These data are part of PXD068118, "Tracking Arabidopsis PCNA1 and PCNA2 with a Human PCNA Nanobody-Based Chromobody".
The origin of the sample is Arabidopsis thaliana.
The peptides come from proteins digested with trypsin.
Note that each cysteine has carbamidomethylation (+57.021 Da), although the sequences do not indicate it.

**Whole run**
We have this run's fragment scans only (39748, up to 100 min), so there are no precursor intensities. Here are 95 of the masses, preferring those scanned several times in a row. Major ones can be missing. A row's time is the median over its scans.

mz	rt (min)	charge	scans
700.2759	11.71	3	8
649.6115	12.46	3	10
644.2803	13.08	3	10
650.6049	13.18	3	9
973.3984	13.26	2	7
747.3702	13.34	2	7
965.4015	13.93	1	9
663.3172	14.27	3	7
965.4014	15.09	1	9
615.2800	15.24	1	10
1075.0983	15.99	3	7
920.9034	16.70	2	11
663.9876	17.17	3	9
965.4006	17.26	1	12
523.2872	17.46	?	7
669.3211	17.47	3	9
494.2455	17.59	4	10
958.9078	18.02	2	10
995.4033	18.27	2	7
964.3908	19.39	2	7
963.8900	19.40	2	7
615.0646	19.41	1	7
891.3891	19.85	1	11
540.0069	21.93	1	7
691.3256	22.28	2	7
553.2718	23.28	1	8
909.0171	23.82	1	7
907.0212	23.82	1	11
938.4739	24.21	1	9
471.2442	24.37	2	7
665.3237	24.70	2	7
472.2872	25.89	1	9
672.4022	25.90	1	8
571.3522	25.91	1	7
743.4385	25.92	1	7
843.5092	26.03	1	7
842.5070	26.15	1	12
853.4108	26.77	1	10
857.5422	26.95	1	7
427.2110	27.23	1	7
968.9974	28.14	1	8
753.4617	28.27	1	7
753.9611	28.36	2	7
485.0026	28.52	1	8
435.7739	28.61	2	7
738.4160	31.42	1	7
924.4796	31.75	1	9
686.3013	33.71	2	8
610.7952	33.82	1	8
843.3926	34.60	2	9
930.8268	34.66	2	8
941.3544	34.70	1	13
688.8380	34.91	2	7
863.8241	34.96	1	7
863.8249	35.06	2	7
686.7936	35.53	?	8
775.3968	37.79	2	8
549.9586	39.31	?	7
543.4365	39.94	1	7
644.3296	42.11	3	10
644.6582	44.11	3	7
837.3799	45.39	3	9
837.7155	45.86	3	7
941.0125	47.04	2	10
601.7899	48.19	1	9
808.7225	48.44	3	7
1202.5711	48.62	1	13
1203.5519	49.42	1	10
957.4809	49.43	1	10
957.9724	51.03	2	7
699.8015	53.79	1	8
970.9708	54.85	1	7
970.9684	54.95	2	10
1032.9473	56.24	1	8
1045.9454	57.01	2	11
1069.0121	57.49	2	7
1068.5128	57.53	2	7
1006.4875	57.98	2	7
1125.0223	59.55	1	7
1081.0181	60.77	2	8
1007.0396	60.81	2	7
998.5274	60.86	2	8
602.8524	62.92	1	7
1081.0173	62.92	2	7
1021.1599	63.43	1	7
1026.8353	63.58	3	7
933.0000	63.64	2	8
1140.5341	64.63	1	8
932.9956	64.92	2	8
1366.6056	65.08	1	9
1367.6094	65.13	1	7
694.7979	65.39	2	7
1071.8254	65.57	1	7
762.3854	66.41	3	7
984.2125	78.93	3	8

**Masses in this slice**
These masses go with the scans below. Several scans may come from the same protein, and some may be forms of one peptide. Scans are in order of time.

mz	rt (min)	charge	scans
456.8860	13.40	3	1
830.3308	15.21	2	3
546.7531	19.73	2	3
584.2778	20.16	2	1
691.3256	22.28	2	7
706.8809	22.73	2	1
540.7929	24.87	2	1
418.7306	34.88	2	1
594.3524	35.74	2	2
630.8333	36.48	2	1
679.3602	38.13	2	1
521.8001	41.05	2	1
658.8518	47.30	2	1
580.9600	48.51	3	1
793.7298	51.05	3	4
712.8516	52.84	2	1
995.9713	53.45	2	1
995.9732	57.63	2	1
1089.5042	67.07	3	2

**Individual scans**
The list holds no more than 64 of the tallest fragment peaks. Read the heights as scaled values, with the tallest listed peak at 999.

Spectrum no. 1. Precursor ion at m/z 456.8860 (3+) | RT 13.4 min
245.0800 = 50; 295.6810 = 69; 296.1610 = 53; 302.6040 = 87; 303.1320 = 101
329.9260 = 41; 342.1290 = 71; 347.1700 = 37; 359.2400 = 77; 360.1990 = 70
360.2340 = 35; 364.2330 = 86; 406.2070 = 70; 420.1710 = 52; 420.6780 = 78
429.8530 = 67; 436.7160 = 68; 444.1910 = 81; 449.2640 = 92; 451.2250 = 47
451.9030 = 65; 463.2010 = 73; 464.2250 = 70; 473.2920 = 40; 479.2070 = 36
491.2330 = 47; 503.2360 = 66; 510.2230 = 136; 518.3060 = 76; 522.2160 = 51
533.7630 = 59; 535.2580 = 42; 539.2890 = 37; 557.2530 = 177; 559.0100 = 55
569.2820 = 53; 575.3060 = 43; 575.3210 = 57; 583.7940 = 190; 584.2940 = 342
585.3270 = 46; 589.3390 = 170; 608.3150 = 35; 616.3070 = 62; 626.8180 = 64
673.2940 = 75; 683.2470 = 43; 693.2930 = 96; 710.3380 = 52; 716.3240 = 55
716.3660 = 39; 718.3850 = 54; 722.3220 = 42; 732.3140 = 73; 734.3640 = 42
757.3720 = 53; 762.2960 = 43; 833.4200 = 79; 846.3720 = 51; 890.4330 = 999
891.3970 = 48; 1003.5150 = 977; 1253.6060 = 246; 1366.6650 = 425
Top hit: no peptide assigned

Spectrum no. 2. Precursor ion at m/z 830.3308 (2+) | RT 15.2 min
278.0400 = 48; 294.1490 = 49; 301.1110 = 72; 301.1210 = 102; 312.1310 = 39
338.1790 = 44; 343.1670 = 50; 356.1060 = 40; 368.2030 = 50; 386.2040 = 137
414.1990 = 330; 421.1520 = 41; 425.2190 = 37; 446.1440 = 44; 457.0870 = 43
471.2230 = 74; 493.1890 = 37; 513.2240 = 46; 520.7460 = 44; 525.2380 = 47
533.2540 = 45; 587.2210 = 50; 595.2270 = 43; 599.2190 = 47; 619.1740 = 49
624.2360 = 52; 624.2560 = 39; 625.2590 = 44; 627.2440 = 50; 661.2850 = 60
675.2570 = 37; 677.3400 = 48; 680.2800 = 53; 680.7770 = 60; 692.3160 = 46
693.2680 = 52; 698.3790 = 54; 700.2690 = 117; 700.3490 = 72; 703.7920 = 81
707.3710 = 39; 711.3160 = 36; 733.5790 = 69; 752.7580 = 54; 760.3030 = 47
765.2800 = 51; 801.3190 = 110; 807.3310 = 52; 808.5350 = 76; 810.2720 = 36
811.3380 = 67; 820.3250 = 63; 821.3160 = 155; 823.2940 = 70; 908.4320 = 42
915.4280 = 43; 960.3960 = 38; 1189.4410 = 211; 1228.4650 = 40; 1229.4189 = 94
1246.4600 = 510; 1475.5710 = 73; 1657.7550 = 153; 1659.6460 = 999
Top hit: GGADLGN(+0.98)GDTTCDSYR - 80%
Assigned peaks:
1659.6460,p
1246.4600,y(11)
414.1990,b(5)
1189.4410,y(10)
821.3160,p-H2O²⁺
386.2040,a(5)
700.2690,y(5)
801.3190,y(6)
1229.4189,y(11)-NH3
471.2230,b(6)
301.1110,b(4)
680.7770,y(12)²⁺ 13C
680.2800,y(12)²⁺
625.2590,b(8)-H2O
338.1790,y(2)
595.2270,y(10)²⁺
1228.4650,y(11)-H2O
960.3960,b(11)
425.2190,y(3)

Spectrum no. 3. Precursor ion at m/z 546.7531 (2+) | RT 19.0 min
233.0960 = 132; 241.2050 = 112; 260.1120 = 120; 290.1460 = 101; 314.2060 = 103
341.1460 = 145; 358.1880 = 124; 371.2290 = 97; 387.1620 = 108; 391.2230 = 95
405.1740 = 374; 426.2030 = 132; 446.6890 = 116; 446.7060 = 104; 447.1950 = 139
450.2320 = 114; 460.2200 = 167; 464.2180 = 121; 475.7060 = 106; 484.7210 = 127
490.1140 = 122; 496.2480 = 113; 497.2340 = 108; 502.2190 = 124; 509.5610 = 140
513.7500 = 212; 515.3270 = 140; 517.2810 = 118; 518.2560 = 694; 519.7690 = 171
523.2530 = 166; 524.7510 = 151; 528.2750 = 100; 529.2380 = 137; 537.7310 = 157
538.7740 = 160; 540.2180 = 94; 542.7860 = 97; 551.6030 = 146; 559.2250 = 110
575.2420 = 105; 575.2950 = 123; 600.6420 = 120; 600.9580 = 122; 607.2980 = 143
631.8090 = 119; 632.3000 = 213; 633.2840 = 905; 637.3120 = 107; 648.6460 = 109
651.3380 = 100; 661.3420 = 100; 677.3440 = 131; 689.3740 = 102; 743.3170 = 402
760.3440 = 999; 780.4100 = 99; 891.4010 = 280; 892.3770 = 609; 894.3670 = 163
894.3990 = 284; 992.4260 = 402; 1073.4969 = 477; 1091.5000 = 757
Top hit: VTMQN(+0.98)LN(+0.98)DR - 45% / VTMQNLN(+0.98)DR picked at isotope +1 - 15% / VTMQ(+0.98)NLN(+0.98)DR - 5%
Assigned peaks, assuming the first:
633.2840,y(5)
518.2560,y(4)
892.3770,y(7)
743.3170,y(6)-H2O
405.1740,y(3)
460.2200,b(4)
446.6890,y(7)²⁺
387.1620,y(3)-H2O
575.2420,b(5)
290.1460,y(2)

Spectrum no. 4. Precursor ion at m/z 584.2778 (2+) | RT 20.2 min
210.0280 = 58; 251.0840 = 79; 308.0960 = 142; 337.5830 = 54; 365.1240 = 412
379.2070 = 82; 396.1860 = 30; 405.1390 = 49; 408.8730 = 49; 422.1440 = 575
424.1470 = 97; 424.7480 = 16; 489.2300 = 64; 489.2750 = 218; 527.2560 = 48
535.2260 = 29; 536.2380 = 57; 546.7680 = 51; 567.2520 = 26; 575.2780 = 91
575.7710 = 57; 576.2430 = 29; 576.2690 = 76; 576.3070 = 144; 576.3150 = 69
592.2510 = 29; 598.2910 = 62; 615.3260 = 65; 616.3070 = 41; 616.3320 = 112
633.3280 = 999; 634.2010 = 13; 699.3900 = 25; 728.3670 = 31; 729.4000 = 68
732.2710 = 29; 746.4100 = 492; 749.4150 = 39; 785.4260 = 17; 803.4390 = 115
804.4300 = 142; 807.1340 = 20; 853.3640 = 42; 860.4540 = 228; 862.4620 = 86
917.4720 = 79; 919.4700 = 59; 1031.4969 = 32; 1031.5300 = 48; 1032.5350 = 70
Top hit: CFGGLNTDKR - 40%
Assigned peaks:
633.3280,y(5)
422.1440,b(4)
746.4100,y(6)
365.1240,b(3)
860.4540,y(8)
803.4390,y(7)
575.2780,p-H2O²⁺
576.2690,p-NH3²⁺ 13C
615.3260,y(5)-H2O
575.7710,p-NH3²⁺
616.3070,y(5)-NH3
535.2260,b(5)
785.4260,y(7)-H2O

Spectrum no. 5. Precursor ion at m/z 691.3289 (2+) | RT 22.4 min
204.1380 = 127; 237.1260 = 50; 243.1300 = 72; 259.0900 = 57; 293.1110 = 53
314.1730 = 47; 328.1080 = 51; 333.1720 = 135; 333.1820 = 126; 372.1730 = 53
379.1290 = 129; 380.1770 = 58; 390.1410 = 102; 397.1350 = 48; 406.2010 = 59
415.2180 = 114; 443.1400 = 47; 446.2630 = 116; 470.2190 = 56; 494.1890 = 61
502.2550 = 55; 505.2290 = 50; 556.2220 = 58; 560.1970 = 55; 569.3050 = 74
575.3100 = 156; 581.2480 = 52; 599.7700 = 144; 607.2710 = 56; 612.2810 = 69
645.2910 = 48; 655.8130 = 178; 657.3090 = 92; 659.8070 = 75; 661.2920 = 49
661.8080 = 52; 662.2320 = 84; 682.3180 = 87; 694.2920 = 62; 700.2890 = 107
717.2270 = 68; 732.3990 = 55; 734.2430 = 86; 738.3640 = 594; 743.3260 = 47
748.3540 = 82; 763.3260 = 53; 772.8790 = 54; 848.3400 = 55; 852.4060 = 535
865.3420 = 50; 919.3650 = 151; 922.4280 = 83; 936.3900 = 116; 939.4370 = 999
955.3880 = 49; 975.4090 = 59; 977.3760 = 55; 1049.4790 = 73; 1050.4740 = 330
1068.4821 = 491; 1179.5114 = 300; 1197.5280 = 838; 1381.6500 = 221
Top hit: ALEESNYELEGK - 99%
Assigned peaks:
939.4370,y(8)
1197.5280,y(10)
738.3640,y(6)
852.4060,y(7)
1068.4821,y(9)
1050.4740,y(9)-H2O
1179.5114,y(10)-H2O
1381.6500,p
655.8130,y(11)²⁺
575.3100,y(5)
919.3650,b(8)-NH3
333.1720,y(3)
204.1380,y(2)
446.2630,y(4)
936.3900,b(8)
682.3180,p-H2O²⁺
922.4280,y(8)-NH3
1049.4790,b(9)
494.1890,ESNY internal
259.0900,EE internal
470.2190,y(8)²⁺
293.1110,YE internal
372.1730,LEE internal
314.1730,b(3)

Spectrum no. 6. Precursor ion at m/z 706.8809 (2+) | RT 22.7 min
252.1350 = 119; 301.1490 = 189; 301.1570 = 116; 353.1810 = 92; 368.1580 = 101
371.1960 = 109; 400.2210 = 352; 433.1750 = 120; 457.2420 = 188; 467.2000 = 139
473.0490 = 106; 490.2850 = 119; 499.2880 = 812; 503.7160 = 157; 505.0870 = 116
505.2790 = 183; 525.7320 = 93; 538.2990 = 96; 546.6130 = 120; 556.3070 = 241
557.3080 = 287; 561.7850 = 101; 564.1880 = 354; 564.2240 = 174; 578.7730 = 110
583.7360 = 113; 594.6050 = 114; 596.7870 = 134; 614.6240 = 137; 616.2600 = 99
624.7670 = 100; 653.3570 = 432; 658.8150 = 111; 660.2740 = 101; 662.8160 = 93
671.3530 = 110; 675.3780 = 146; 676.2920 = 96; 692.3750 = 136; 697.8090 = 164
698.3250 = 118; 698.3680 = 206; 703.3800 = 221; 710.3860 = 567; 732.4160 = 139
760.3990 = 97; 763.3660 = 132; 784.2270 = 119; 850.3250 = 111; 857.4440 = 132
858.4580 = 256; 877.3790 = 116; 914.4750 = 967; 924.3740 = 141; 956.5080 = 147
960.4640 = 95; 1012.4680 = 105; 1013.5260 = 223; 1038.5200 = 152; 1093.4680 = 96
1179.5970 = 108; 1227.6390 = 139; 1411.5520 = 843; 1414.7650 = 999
Top hit: GKDVVGFGPPPQSK - 99%
Assigned peaks:
914.4750,y(9)
499.2880,b(5)
710.3860,y(7)
653.3570,y(6)
400.2210,b(4)
556.3070,b(6)
1013.5260,y(10)
703.3800,b(7)
698.3680,p-NH3²⁺
301.1490,b(3)
675.3780,a(7)
1227.6390,y(12)
692.3750,y(7)-H2O
857.4440,b(9)
252.1350,GPP internal
1179.5970,b(12)
760.3990,b(8)
538.2990,b(6)-H2O

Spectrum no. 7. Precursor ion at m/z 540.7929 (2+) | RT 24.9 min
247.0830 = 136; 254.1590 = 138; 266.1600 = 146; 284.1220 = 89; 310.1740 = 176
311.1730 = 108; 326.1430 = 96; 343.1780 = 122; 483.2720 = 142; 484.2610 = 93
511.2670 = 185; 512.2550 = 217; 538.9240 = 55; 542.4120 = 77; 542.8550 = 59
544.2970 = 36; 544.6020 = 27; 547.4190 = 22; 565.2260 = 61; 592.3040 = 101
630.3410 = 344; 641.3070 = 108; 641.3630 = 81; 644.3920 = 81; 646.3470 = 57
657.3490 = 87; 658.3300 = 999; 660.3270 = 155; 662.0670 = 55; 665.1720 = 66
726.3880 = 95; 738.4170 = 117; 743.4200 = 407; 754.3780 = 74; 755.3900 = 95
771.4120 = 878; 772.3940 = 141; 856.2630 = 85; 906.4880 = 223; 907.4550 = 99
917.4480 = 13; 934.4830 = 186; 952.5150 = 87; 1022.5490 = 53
Top hit: unidentified

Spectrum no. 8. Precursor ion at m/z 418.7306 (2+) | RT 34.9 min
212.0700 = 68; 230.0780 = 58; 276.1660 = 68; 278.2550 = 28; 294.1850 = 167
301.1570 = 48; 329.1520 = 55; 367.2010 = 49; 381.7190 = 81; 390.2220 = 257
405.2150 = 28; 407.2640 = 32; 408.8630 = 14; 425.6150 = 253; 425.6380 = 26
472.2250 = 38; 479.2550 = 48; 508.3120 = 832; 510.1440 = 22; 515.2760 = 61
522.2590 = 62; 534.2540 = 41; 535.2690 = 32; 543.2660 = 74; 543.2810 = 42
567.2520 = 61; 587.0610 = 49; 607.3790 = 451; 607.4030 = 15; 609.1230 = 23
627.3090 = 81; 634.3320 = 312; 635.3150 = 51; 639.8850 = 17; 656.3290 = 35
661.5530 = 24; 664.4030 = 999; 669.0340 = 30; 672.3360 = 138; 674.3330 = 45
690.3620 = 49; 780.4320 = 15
Top hit: GN(+0.98)GVTLFK - 98%
Assigned peaks:
664.4030,y(6)
508.3120,y(4)
607.3790,y(5)
390.2220,y(7)²⁺
294.1850,y(2)
672.3360,b(7)-H2O
212.0700,b(3)-H2O
230.0780,b(3)
329.1520,b(4)
543.2810,b(6)
407.2640,y(3)

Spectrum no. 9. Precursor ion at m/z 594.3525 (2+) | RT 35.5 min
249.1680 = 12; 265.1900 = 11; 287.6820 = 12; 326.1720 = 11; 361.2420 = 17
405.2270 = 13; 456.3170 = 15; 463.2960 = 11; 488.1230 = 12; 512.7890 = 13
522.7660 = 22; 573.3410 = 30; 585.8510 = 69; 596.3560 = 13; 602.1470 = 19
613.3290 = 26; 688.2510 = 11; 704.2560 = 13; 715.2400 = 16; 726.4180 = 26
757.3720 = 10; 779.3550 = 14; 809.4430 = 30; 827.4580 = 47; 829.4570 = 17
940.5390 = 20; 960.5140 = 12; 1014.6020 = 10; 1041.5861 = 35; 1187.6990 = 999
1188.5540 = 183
Top hit: RVLDELTLTK - 90%
Assigned peaks:
1187.6990,p
827.4580,b(7)
1041.5861,b(9)
809.4430,b(7)-H2O
613.3290,b(5)
726.4180,b(6)
940.5390,b(8)
361.2420,y(3)
512.7890,b(9)-NH3²⁺
405.2270,b(7)-H2O²⁺

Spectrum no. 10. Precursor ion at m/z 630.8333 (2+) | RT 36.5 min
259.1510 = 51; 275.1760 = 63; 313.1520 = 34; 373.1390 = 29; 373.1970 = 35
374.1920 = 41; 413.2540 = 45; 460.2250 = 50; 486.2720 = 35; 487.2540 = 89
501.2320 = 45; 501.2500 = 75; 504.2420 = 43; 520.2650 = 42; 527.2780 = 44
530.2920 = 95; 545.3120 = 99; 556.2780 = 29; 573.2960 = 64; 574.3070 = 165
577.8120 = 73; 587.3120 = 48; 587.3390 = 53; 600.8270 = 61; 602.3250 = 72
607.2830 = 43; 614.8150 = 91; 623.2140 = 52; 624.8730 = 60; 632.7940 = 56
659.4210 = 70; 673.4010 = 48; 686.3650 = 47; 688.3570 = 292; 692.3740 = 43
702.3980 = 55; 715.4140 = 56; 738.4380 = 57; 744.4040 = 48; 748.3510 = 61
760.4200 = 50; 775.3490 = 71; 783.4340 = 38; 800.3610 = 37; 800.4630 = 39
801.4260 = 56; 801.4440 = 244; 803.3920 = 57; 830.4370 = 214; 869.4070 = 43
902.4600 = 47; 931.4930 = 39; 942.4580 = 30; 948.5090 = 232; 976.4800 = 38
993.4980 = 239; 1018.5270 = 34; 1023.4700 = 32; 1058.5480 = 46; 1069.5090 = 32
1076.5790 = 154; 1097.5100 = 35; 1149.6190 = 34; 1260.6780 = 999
Top hit: SPQFLGLQN(+0.98)QK - 65% / SPQFLGLQNQ(+0.98)K - 20% / SPQFLGLQ(+0.98)NQK - 10%
Too few site-determining ions to place the modification firmly.
Assigned peaks, assuming the first:
688.3570,y(6)
801.4440,y(7)
948.5090,y(8)
1076.5790,y(9)
573.2960,b(5)
275.1760,y(2)
460.2250,b(4)
587.3120,y(10)²⁺
501.2320,y(4)-NH3
931.4930,y(8)-NH3
486.2720,PQFL internal
1097.5100,b(10)-NH3
313.1520,b(3)
556.2780,b(5)-NH3

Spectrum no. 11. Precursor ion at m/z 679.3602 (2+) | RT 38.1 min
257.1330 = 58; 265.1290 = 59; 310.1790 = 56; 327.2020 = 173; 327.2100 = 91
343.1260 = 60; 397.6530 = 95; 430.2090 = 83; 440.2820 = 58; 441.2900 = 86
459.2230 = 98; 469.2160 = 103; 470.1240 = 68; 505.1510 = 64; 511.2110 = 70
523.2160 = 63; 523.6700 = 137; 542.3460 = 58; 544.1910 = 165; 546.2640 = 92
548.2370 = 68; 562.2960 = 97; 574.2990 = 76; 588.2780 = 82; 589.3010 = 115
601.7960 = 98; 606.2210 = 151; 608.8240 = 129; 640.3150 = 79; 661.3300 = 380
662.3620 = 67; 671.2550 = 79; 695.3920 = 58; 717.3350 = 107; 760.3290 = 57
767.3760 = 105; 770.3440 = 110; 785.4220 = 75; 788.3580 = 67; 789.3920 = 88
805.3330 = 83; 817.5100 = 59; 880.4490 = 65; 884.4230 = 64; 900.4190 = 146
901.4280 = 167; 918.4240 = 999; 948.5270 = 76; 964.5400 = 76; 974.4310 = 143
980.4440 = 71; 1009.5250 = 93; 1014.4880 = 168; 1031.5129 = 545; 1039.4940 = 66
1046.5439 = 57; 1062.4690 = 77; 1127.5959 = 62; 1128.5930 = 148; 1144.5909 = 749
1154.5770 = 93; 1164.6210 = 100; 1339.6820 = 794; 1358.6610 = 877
Top hit: NVIIEQSW(+15.99)GAPK - 55% / NVIIEQSWGAP(+15.99)K - 15%
Too few site-determining ions to place the modification firmly.
Assigned peaks, assuming the first:
918.4240,y(8)
1144.5909,y(10)
1031.5129,y(9)
661.3300,y(6)
327.2020,b(3)
1014.4880,y(9)-NH3
901.4280,y(8)-H2O 13C
900.4190,y(8)-H2O
789.3920,y(7)
574.2990,y(5)
440.2820,b(4)
310.1790,b(3)-NH3

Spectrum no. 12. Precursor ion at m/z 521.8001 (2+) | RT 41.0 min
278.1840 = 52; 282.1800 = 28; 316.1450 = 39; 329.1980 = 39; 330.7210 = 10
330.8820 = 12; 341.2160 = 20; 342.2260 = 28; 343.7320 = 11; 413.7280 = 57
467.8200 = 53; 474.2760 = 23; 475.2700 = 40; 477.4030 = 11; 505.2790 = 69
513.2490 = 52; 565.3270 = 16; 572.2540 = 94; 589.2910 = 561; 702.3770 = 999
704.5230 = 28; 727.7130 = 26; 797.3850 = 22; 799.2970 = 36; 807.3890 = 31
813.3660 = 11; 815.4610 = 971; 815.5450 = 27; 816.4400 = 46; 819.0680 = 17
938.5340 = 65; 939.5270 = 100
Top hit: NILLN(+0.98)EGIR - 85%
Assigned peaks:
702.3770,y(6)
815.4610,y(7)
589.2910,y(5)
474.2760,y(4)
341.2160,b(3)

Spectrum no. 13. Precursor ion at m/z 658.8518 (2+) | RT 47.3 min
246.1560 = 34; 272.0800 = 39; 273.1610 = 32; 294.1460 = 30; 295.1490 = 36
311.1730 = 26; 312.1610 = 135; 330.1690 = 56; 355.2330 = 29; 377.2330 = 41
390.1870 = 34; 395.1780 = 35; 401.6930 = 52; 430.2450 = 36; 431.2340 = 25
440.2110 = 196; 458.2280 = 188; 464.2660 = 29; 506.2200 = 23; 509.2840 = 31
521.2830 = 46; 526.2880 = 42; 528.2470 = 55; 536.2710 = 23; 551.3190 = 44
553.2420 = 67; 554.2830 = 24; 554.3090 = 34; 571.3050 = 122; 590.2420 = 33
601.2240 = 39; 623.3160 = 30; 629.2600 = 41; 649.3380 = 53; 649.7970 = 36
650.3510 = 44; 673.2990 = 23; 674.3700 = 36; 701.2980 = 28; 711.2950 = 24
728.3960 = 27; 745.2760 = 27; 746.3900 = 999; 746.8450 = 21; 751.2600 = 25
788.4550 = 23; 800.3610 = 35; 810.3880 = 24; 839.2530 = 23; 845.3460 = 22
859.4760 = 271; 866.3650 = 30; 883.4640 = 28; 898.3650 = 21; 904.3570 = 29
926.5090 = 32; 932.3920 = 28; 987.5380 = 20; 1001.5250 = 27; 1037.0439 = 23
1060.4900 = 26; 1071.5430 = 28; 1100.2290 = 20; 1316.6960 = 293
Top hit: ESLQLPQGFAAR - 99%
Assigned peaks:
746.3900,y(7)
1316.6960,p
859.4760,y(8)
440.2110,b(4)-H2O
458.2280,b(4)
312.1610,b(3)-H2O
571.3050,b(5)
330.1690,b(3)
649.3380,y(6)
521.2830,y(5)
650.3510,p-NH3²⁺
430.2450,y(8)²⁺
246.1560,y(2)
355.2330,LQL internal
464.2660,y(4)
1071.5430,b(10)
554.2830,b(5)-NH3
987.5380,y(9)

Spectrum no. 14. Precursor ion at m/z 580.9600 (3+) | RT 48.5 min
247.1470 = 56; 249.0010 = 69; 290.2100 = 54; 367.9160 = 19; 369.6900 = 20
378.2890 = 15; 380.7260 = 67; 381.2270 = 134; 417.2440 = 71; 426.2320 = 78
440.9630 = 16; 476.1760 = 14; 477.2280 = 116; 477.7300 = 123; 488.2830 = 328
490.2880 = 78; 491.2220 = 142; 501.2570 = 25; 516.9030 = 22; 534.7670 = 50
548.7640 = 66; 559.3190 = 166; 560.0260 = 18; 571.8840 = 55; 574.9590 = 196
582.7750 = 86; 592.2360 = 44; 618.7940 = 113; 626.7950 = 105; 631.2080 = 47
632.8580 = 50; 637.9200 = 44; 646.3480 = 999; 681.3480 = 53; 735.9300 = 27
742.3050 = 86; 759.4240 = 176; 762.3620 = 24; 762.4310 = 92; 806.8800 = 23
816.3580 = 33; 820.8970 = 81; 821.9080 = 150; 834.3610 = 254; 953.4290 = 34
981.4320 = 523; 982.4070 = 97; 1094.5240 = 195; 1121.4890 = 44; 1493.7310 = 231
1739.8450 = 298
Top hit: EFGMSVTTQLASIEAR picked at isotope +1 - 40%
Assigned peaks:
646.3480,y(6)
981.4320,b(9)
488.2830,y(4)
574.9590,p-NH3³⁺
1094.5240,b(10)
759.4240,y(7)

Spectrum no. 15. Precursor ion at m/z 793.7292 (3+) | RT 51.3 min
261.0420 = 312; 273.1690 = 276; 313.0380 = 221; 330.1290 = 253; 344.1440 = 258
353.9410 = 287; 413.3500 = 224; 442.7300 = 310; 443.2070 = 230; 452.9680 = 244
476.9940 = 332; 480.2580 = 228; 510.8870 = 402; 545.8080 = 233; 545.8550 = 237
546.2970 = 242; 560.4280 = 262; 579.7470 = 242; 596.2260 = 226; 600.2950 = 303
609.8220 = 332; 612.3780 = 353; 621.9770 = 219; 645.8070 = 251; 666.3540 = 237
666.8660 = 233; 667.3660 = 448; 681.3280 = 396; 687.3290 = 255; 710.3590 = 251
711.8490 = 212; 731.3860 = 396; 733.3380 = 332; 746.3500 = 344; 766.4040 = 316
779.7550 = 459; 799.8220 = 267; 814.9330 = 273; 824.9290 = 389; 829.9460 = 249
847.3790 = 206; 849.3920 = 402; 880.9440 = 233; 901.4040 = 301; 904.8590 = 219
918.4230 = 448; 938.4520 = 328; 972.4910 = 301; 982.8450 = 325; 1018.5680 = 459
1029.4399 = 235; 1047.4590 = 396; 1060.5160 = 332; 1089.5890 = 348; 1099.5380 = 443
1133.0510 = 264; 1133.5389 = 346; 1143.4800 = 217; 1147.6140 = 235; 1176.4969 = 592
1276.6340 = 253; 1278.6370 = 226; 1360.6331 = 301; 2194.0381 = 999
Top hit: LASYLDKVQALEEANNDLEN(+0.98)K picked at isotope +1 - 90%
Assigned peaks:
2194.0381,y(19)
1176.4969,y(10)
1018.5680,b(9)
918.4230,y(8)
1047.4590,y(9)
1089.5890,b(10)
733.3380,y(6)
766.4040,b(14)²⁺
901.4040,y(8)-NH3
972.4910,y(17)²⁺
1360.6331,y(12)
1133.0510,y(20)²⁺
330.1290,EEA internal
579.7470,y(10)-H2O²⁺
666.3540,b(12)²⁺
1029.4399,y(9)-H2O
847.3790,y(7)

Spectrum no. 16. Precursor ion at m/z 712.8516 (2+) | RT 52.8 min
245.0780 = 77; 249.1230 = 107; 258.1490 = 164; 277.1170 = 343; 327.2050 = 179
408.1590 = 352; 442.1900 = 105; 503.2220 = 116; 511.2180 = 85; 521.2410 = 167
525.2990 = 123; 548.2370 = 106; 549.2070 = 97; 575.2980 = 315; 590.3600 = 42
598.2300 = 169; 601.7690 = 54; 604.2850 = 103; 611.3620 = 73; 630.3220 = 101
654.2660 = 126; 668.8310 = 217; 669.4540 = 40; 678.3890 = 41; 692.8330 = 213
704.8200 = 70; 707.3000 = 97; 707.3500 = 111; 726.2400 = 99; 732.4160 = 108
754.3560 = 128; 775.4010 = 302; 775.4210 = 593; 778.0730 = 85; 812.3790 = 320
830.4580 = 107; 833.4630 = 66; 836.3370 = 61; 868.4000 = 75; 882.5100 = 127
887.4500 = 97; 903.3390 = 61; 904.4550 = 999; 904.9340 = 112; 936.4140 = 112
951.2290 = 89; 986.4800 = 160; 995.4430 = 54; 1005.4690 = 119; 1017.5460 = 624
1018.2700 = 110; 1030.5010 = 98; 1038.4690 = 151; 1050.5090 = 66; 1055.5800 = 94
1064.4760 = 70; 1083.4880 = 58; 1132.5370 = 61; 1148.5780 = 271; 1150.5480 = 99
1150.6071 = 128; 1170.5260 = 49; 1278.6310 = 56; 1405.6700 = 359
Top hit: FEMLEGEVLTEK - 99%
Assigned peaks:
904.4550,y(8)
1017.5460,y(9)
775.4210,y(7)
408.1590,b(3)
277.1170,b(2)
1148.5780,y(10)
521.2410,b(4)
258.1490,y(2)-H2O
249.1230,a(2)
630.3220,y(11)-H2O²⁺
1030.5010,b(9)-H2O
707.3000,b(6)
887.4500,y(8)-NH3
836.3370,b(7)

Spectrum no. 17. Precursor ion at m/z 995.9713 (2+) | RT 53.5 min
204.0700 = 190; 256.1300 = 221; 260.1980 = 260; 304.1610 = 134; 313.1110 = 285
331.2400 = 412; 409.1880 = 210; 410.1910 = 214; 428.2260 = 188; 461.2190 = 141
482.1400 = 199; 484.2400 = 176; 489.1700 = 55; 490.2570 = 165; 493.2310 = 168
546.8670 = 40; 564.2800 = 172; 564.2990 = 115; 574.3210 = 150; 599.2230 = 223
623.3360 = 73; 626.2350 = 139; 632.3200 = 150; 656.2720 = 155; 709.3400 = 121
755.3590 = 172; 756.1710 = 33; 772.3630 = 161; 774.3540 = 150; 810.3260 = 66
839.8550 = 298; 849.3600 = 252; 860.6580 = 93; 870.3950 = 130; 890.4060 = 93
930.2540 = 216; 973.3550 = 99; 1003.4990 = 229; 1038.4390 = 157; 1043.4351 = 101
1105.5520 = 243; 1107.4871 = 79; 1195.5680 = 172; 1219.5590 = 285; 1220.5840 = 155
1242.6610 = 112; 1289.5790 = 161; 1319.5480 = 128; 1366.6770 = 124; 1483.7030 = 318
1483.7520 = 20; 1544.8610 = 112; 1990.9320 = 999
Top hit: GFGFVTYDSSQEVQN(+0.98)AIK - 55% / GFGFVTYDSSQEVQ(+0.98)NAIK - 10%
Too few site-determining ions to place the modification firmly.
Assigned peaks, assuming the first:
1990.9320,p
331.2400,y(3)
1483.7030,y(13)
1219.5590,y(11)
260.1980,y(2)
409.1880,b(4)
772.3630,b(7)
574.3210,y(5)
1043.4351,b(10)-H2O

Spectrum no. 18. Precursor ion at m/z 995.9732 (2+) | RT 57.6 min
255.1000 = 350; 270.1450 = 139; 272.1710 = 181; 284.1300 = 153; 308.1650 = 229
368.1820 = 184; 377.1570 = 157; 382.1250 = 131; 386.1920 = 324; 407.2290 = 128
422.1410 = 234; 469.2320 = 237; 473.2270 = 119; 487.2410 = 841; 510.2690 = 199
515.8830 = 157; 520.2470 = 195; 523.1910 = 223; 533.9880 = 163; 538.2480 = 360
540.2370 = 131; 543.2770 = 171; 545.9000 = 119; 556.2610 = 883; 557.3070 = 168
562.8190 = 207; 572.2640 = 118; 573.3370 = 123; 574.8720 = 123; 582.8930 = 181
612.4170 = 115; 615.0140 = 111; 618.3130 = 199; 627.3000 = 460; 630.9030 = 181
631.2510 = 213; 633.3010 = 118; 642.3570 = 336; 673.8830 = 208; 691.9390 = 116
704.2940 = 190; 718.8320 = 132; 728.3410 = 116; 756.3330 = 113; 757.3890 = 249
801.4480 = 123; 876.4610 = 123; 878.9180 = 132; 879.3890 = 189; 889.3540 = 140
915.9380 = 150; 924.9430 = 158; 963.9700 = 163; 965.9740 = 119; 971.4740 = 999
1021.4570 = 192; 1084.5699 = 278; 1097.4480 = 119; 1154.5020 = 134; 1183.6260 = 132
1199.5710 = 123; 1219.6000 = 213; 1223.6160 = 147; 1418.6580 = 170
Top hit: (+42.01)-TELTSAM(+15.99)DIDVDEIQPR - 99%
Assigned peaks:
971.4740,y(8)
556.2610,b(5)-H2O
487.2410,b(4)
627.3000,b(6)-H2O
255.1000,b(2)-H2O
642.3570,y(5)
386.1920,b(3)
1084.5699,y(9)
757.3890,y(6)
469.2320,b(4)-H2O
368.1820,b(3)-H2O
272.1710,y(2)
963.9700,p-CH4SO²⁺
915.9380,y(16)-NH3²⁺
889.3540,b(8)-H2O
1199.5710,y(10)
728.3410,b(7)-CH4SO

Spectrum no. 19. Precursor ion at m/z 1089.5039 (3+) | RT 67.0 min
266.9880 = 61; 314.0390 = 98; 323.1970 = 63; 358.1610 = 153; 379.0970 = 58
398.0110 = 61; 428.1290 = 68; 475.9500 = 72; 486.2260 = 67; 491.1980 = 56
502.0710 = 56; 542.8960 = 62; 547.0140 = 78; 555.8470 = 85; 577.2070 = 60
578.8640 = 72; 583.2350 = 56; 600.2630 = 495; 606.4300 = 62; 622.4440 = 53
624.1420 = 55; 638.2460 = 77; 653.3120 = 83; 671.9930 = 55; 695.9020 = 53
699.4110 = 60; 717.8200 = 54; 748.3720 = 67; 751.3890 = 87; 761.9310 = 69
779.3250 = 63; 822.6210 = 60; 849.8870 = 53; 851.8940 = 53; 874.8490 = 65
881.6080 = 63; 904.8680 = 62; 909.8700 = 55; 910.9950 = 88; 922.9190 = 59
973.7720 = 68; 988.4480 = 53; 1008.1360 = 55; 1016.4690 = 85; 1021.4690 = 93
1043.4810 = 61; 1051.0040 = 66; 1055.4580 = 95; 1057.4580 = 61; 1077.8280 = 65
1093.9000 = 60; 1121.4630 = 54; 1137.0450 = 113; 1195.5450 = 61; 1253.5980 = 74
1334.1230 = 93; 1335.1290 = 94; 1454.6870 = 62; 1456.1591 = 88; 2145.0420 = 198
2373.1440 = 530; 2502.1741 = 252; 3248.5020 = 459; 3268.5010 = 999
Top hit: DIENQYETQITQIEHEVSSSGQ(+0.98)EVQSSAK picked at isotope +1 - 90%
Assigned peaks:
600.2630,b(5)
2145.0420,y(20)
358.1610,b(3)
1137.0450,y(21)²⁺
1021.4690,y(10)
1016.4690,y(19)²⁺
748.3720,y(7)
1454.6870,y(26)²⁺
1195.5450,y(12)
583.2350,b(5)-NH3
1121.4630,b(9)

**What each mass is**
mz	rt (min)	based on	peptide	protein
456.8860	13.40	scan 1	unassigned	-
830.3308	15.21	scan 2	GGADLGN(+0.98)GDTTCDSYR (uncertain)	TGG2, if the peptide is right
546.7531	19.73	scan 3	VTMQN(+0.98)LN(+0.98)DR (only a guess)	KRT10 of Homo sapiens (or a close relative), a contaminant, if the peptide is right
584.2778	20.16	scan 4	CFGGLNTDKR (only a guess)	GW domain-containing protein (A0A178U819), if the peptide is right
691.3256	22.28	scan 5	ALEESNYELEGK	KRT10 of Homo sapiens (or a close relative), a contaminant
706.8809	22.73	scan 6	GKDVVGFGPPPQSK	RFC5
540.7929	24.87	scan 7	unassigned	-
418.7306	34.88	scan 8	GN(+0.98)GVTLFK	CLPT1
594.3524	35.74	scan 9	RVLDELTLTK	KRT10 of Homo sapiens (or a close relative), a contaminant
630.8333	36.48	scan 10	SPQFLGLQN(+0.98)QK (site uncertain)	SBT1.6
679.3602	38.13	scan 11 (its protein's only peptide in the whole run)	NVIIEQSW(+15.99)GAPK (uncertain)	At2g33210, if the peptide is right (rests on one peptide)
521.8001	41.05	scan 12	NILLN(+0.98)EGIR	psbD
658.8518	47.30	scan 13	ESLQLPQGFAAR	RFC3
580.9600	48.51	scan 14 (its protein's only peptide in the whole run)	EFGMSVTTQLASIEAR picked at isotope +1 (only a guess)	AGO5, if the peptide is right (rests on one peptide)
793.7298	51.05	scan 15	LASYLDKVQALEEANNDLEN(+0.98)K picked at isotope +1	KRT9 of Homo sapiens (or a close relative), a contaminant
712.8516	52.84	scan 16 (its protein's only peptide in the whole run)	FEMLEGEVLTEK	Uncharacterized protein (A0A178VN90) (rests on one peptide)
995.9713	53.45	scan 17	GFGFVTYDSSQEVQN(+0.98)AIK (uncertain)	CP29B, if the peptide is right
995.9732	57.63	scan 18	(+42.01)-TELTSAM(+15.99)DIDVDEIQPR	RFC5
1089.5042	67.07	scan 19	DIENQYETQITQIEHEVSSSGQ(+0.98)EVQSSAK picked at isotope +1	KRT9 of Homo sapiens (or a close relative), a contaminant

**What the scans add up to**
- Scans 5 and 9: 2 peptides of Keratin, type I cytoskeletal 10 (KRT10, P13645, Homo sapiens), a common contaminant. These scans cover residues 166-177 and 257-266 of its 584 residues. Scan 3 may belong here too.
- Scans 6 and 18: 2 peptides of Replication factor C subunit 5 (RFC5, Q9CAQ8). These scans cover residues 2-18 and 24-37 of its 369 residues.
- Scans 15 and 19: 2 peptides of Keratin, type I cytoskeletal 9 (KRT9, P35527, Homo sapiens), a common contaminant. These scans cover residues 164-184 and 340-368 of its 623 residues.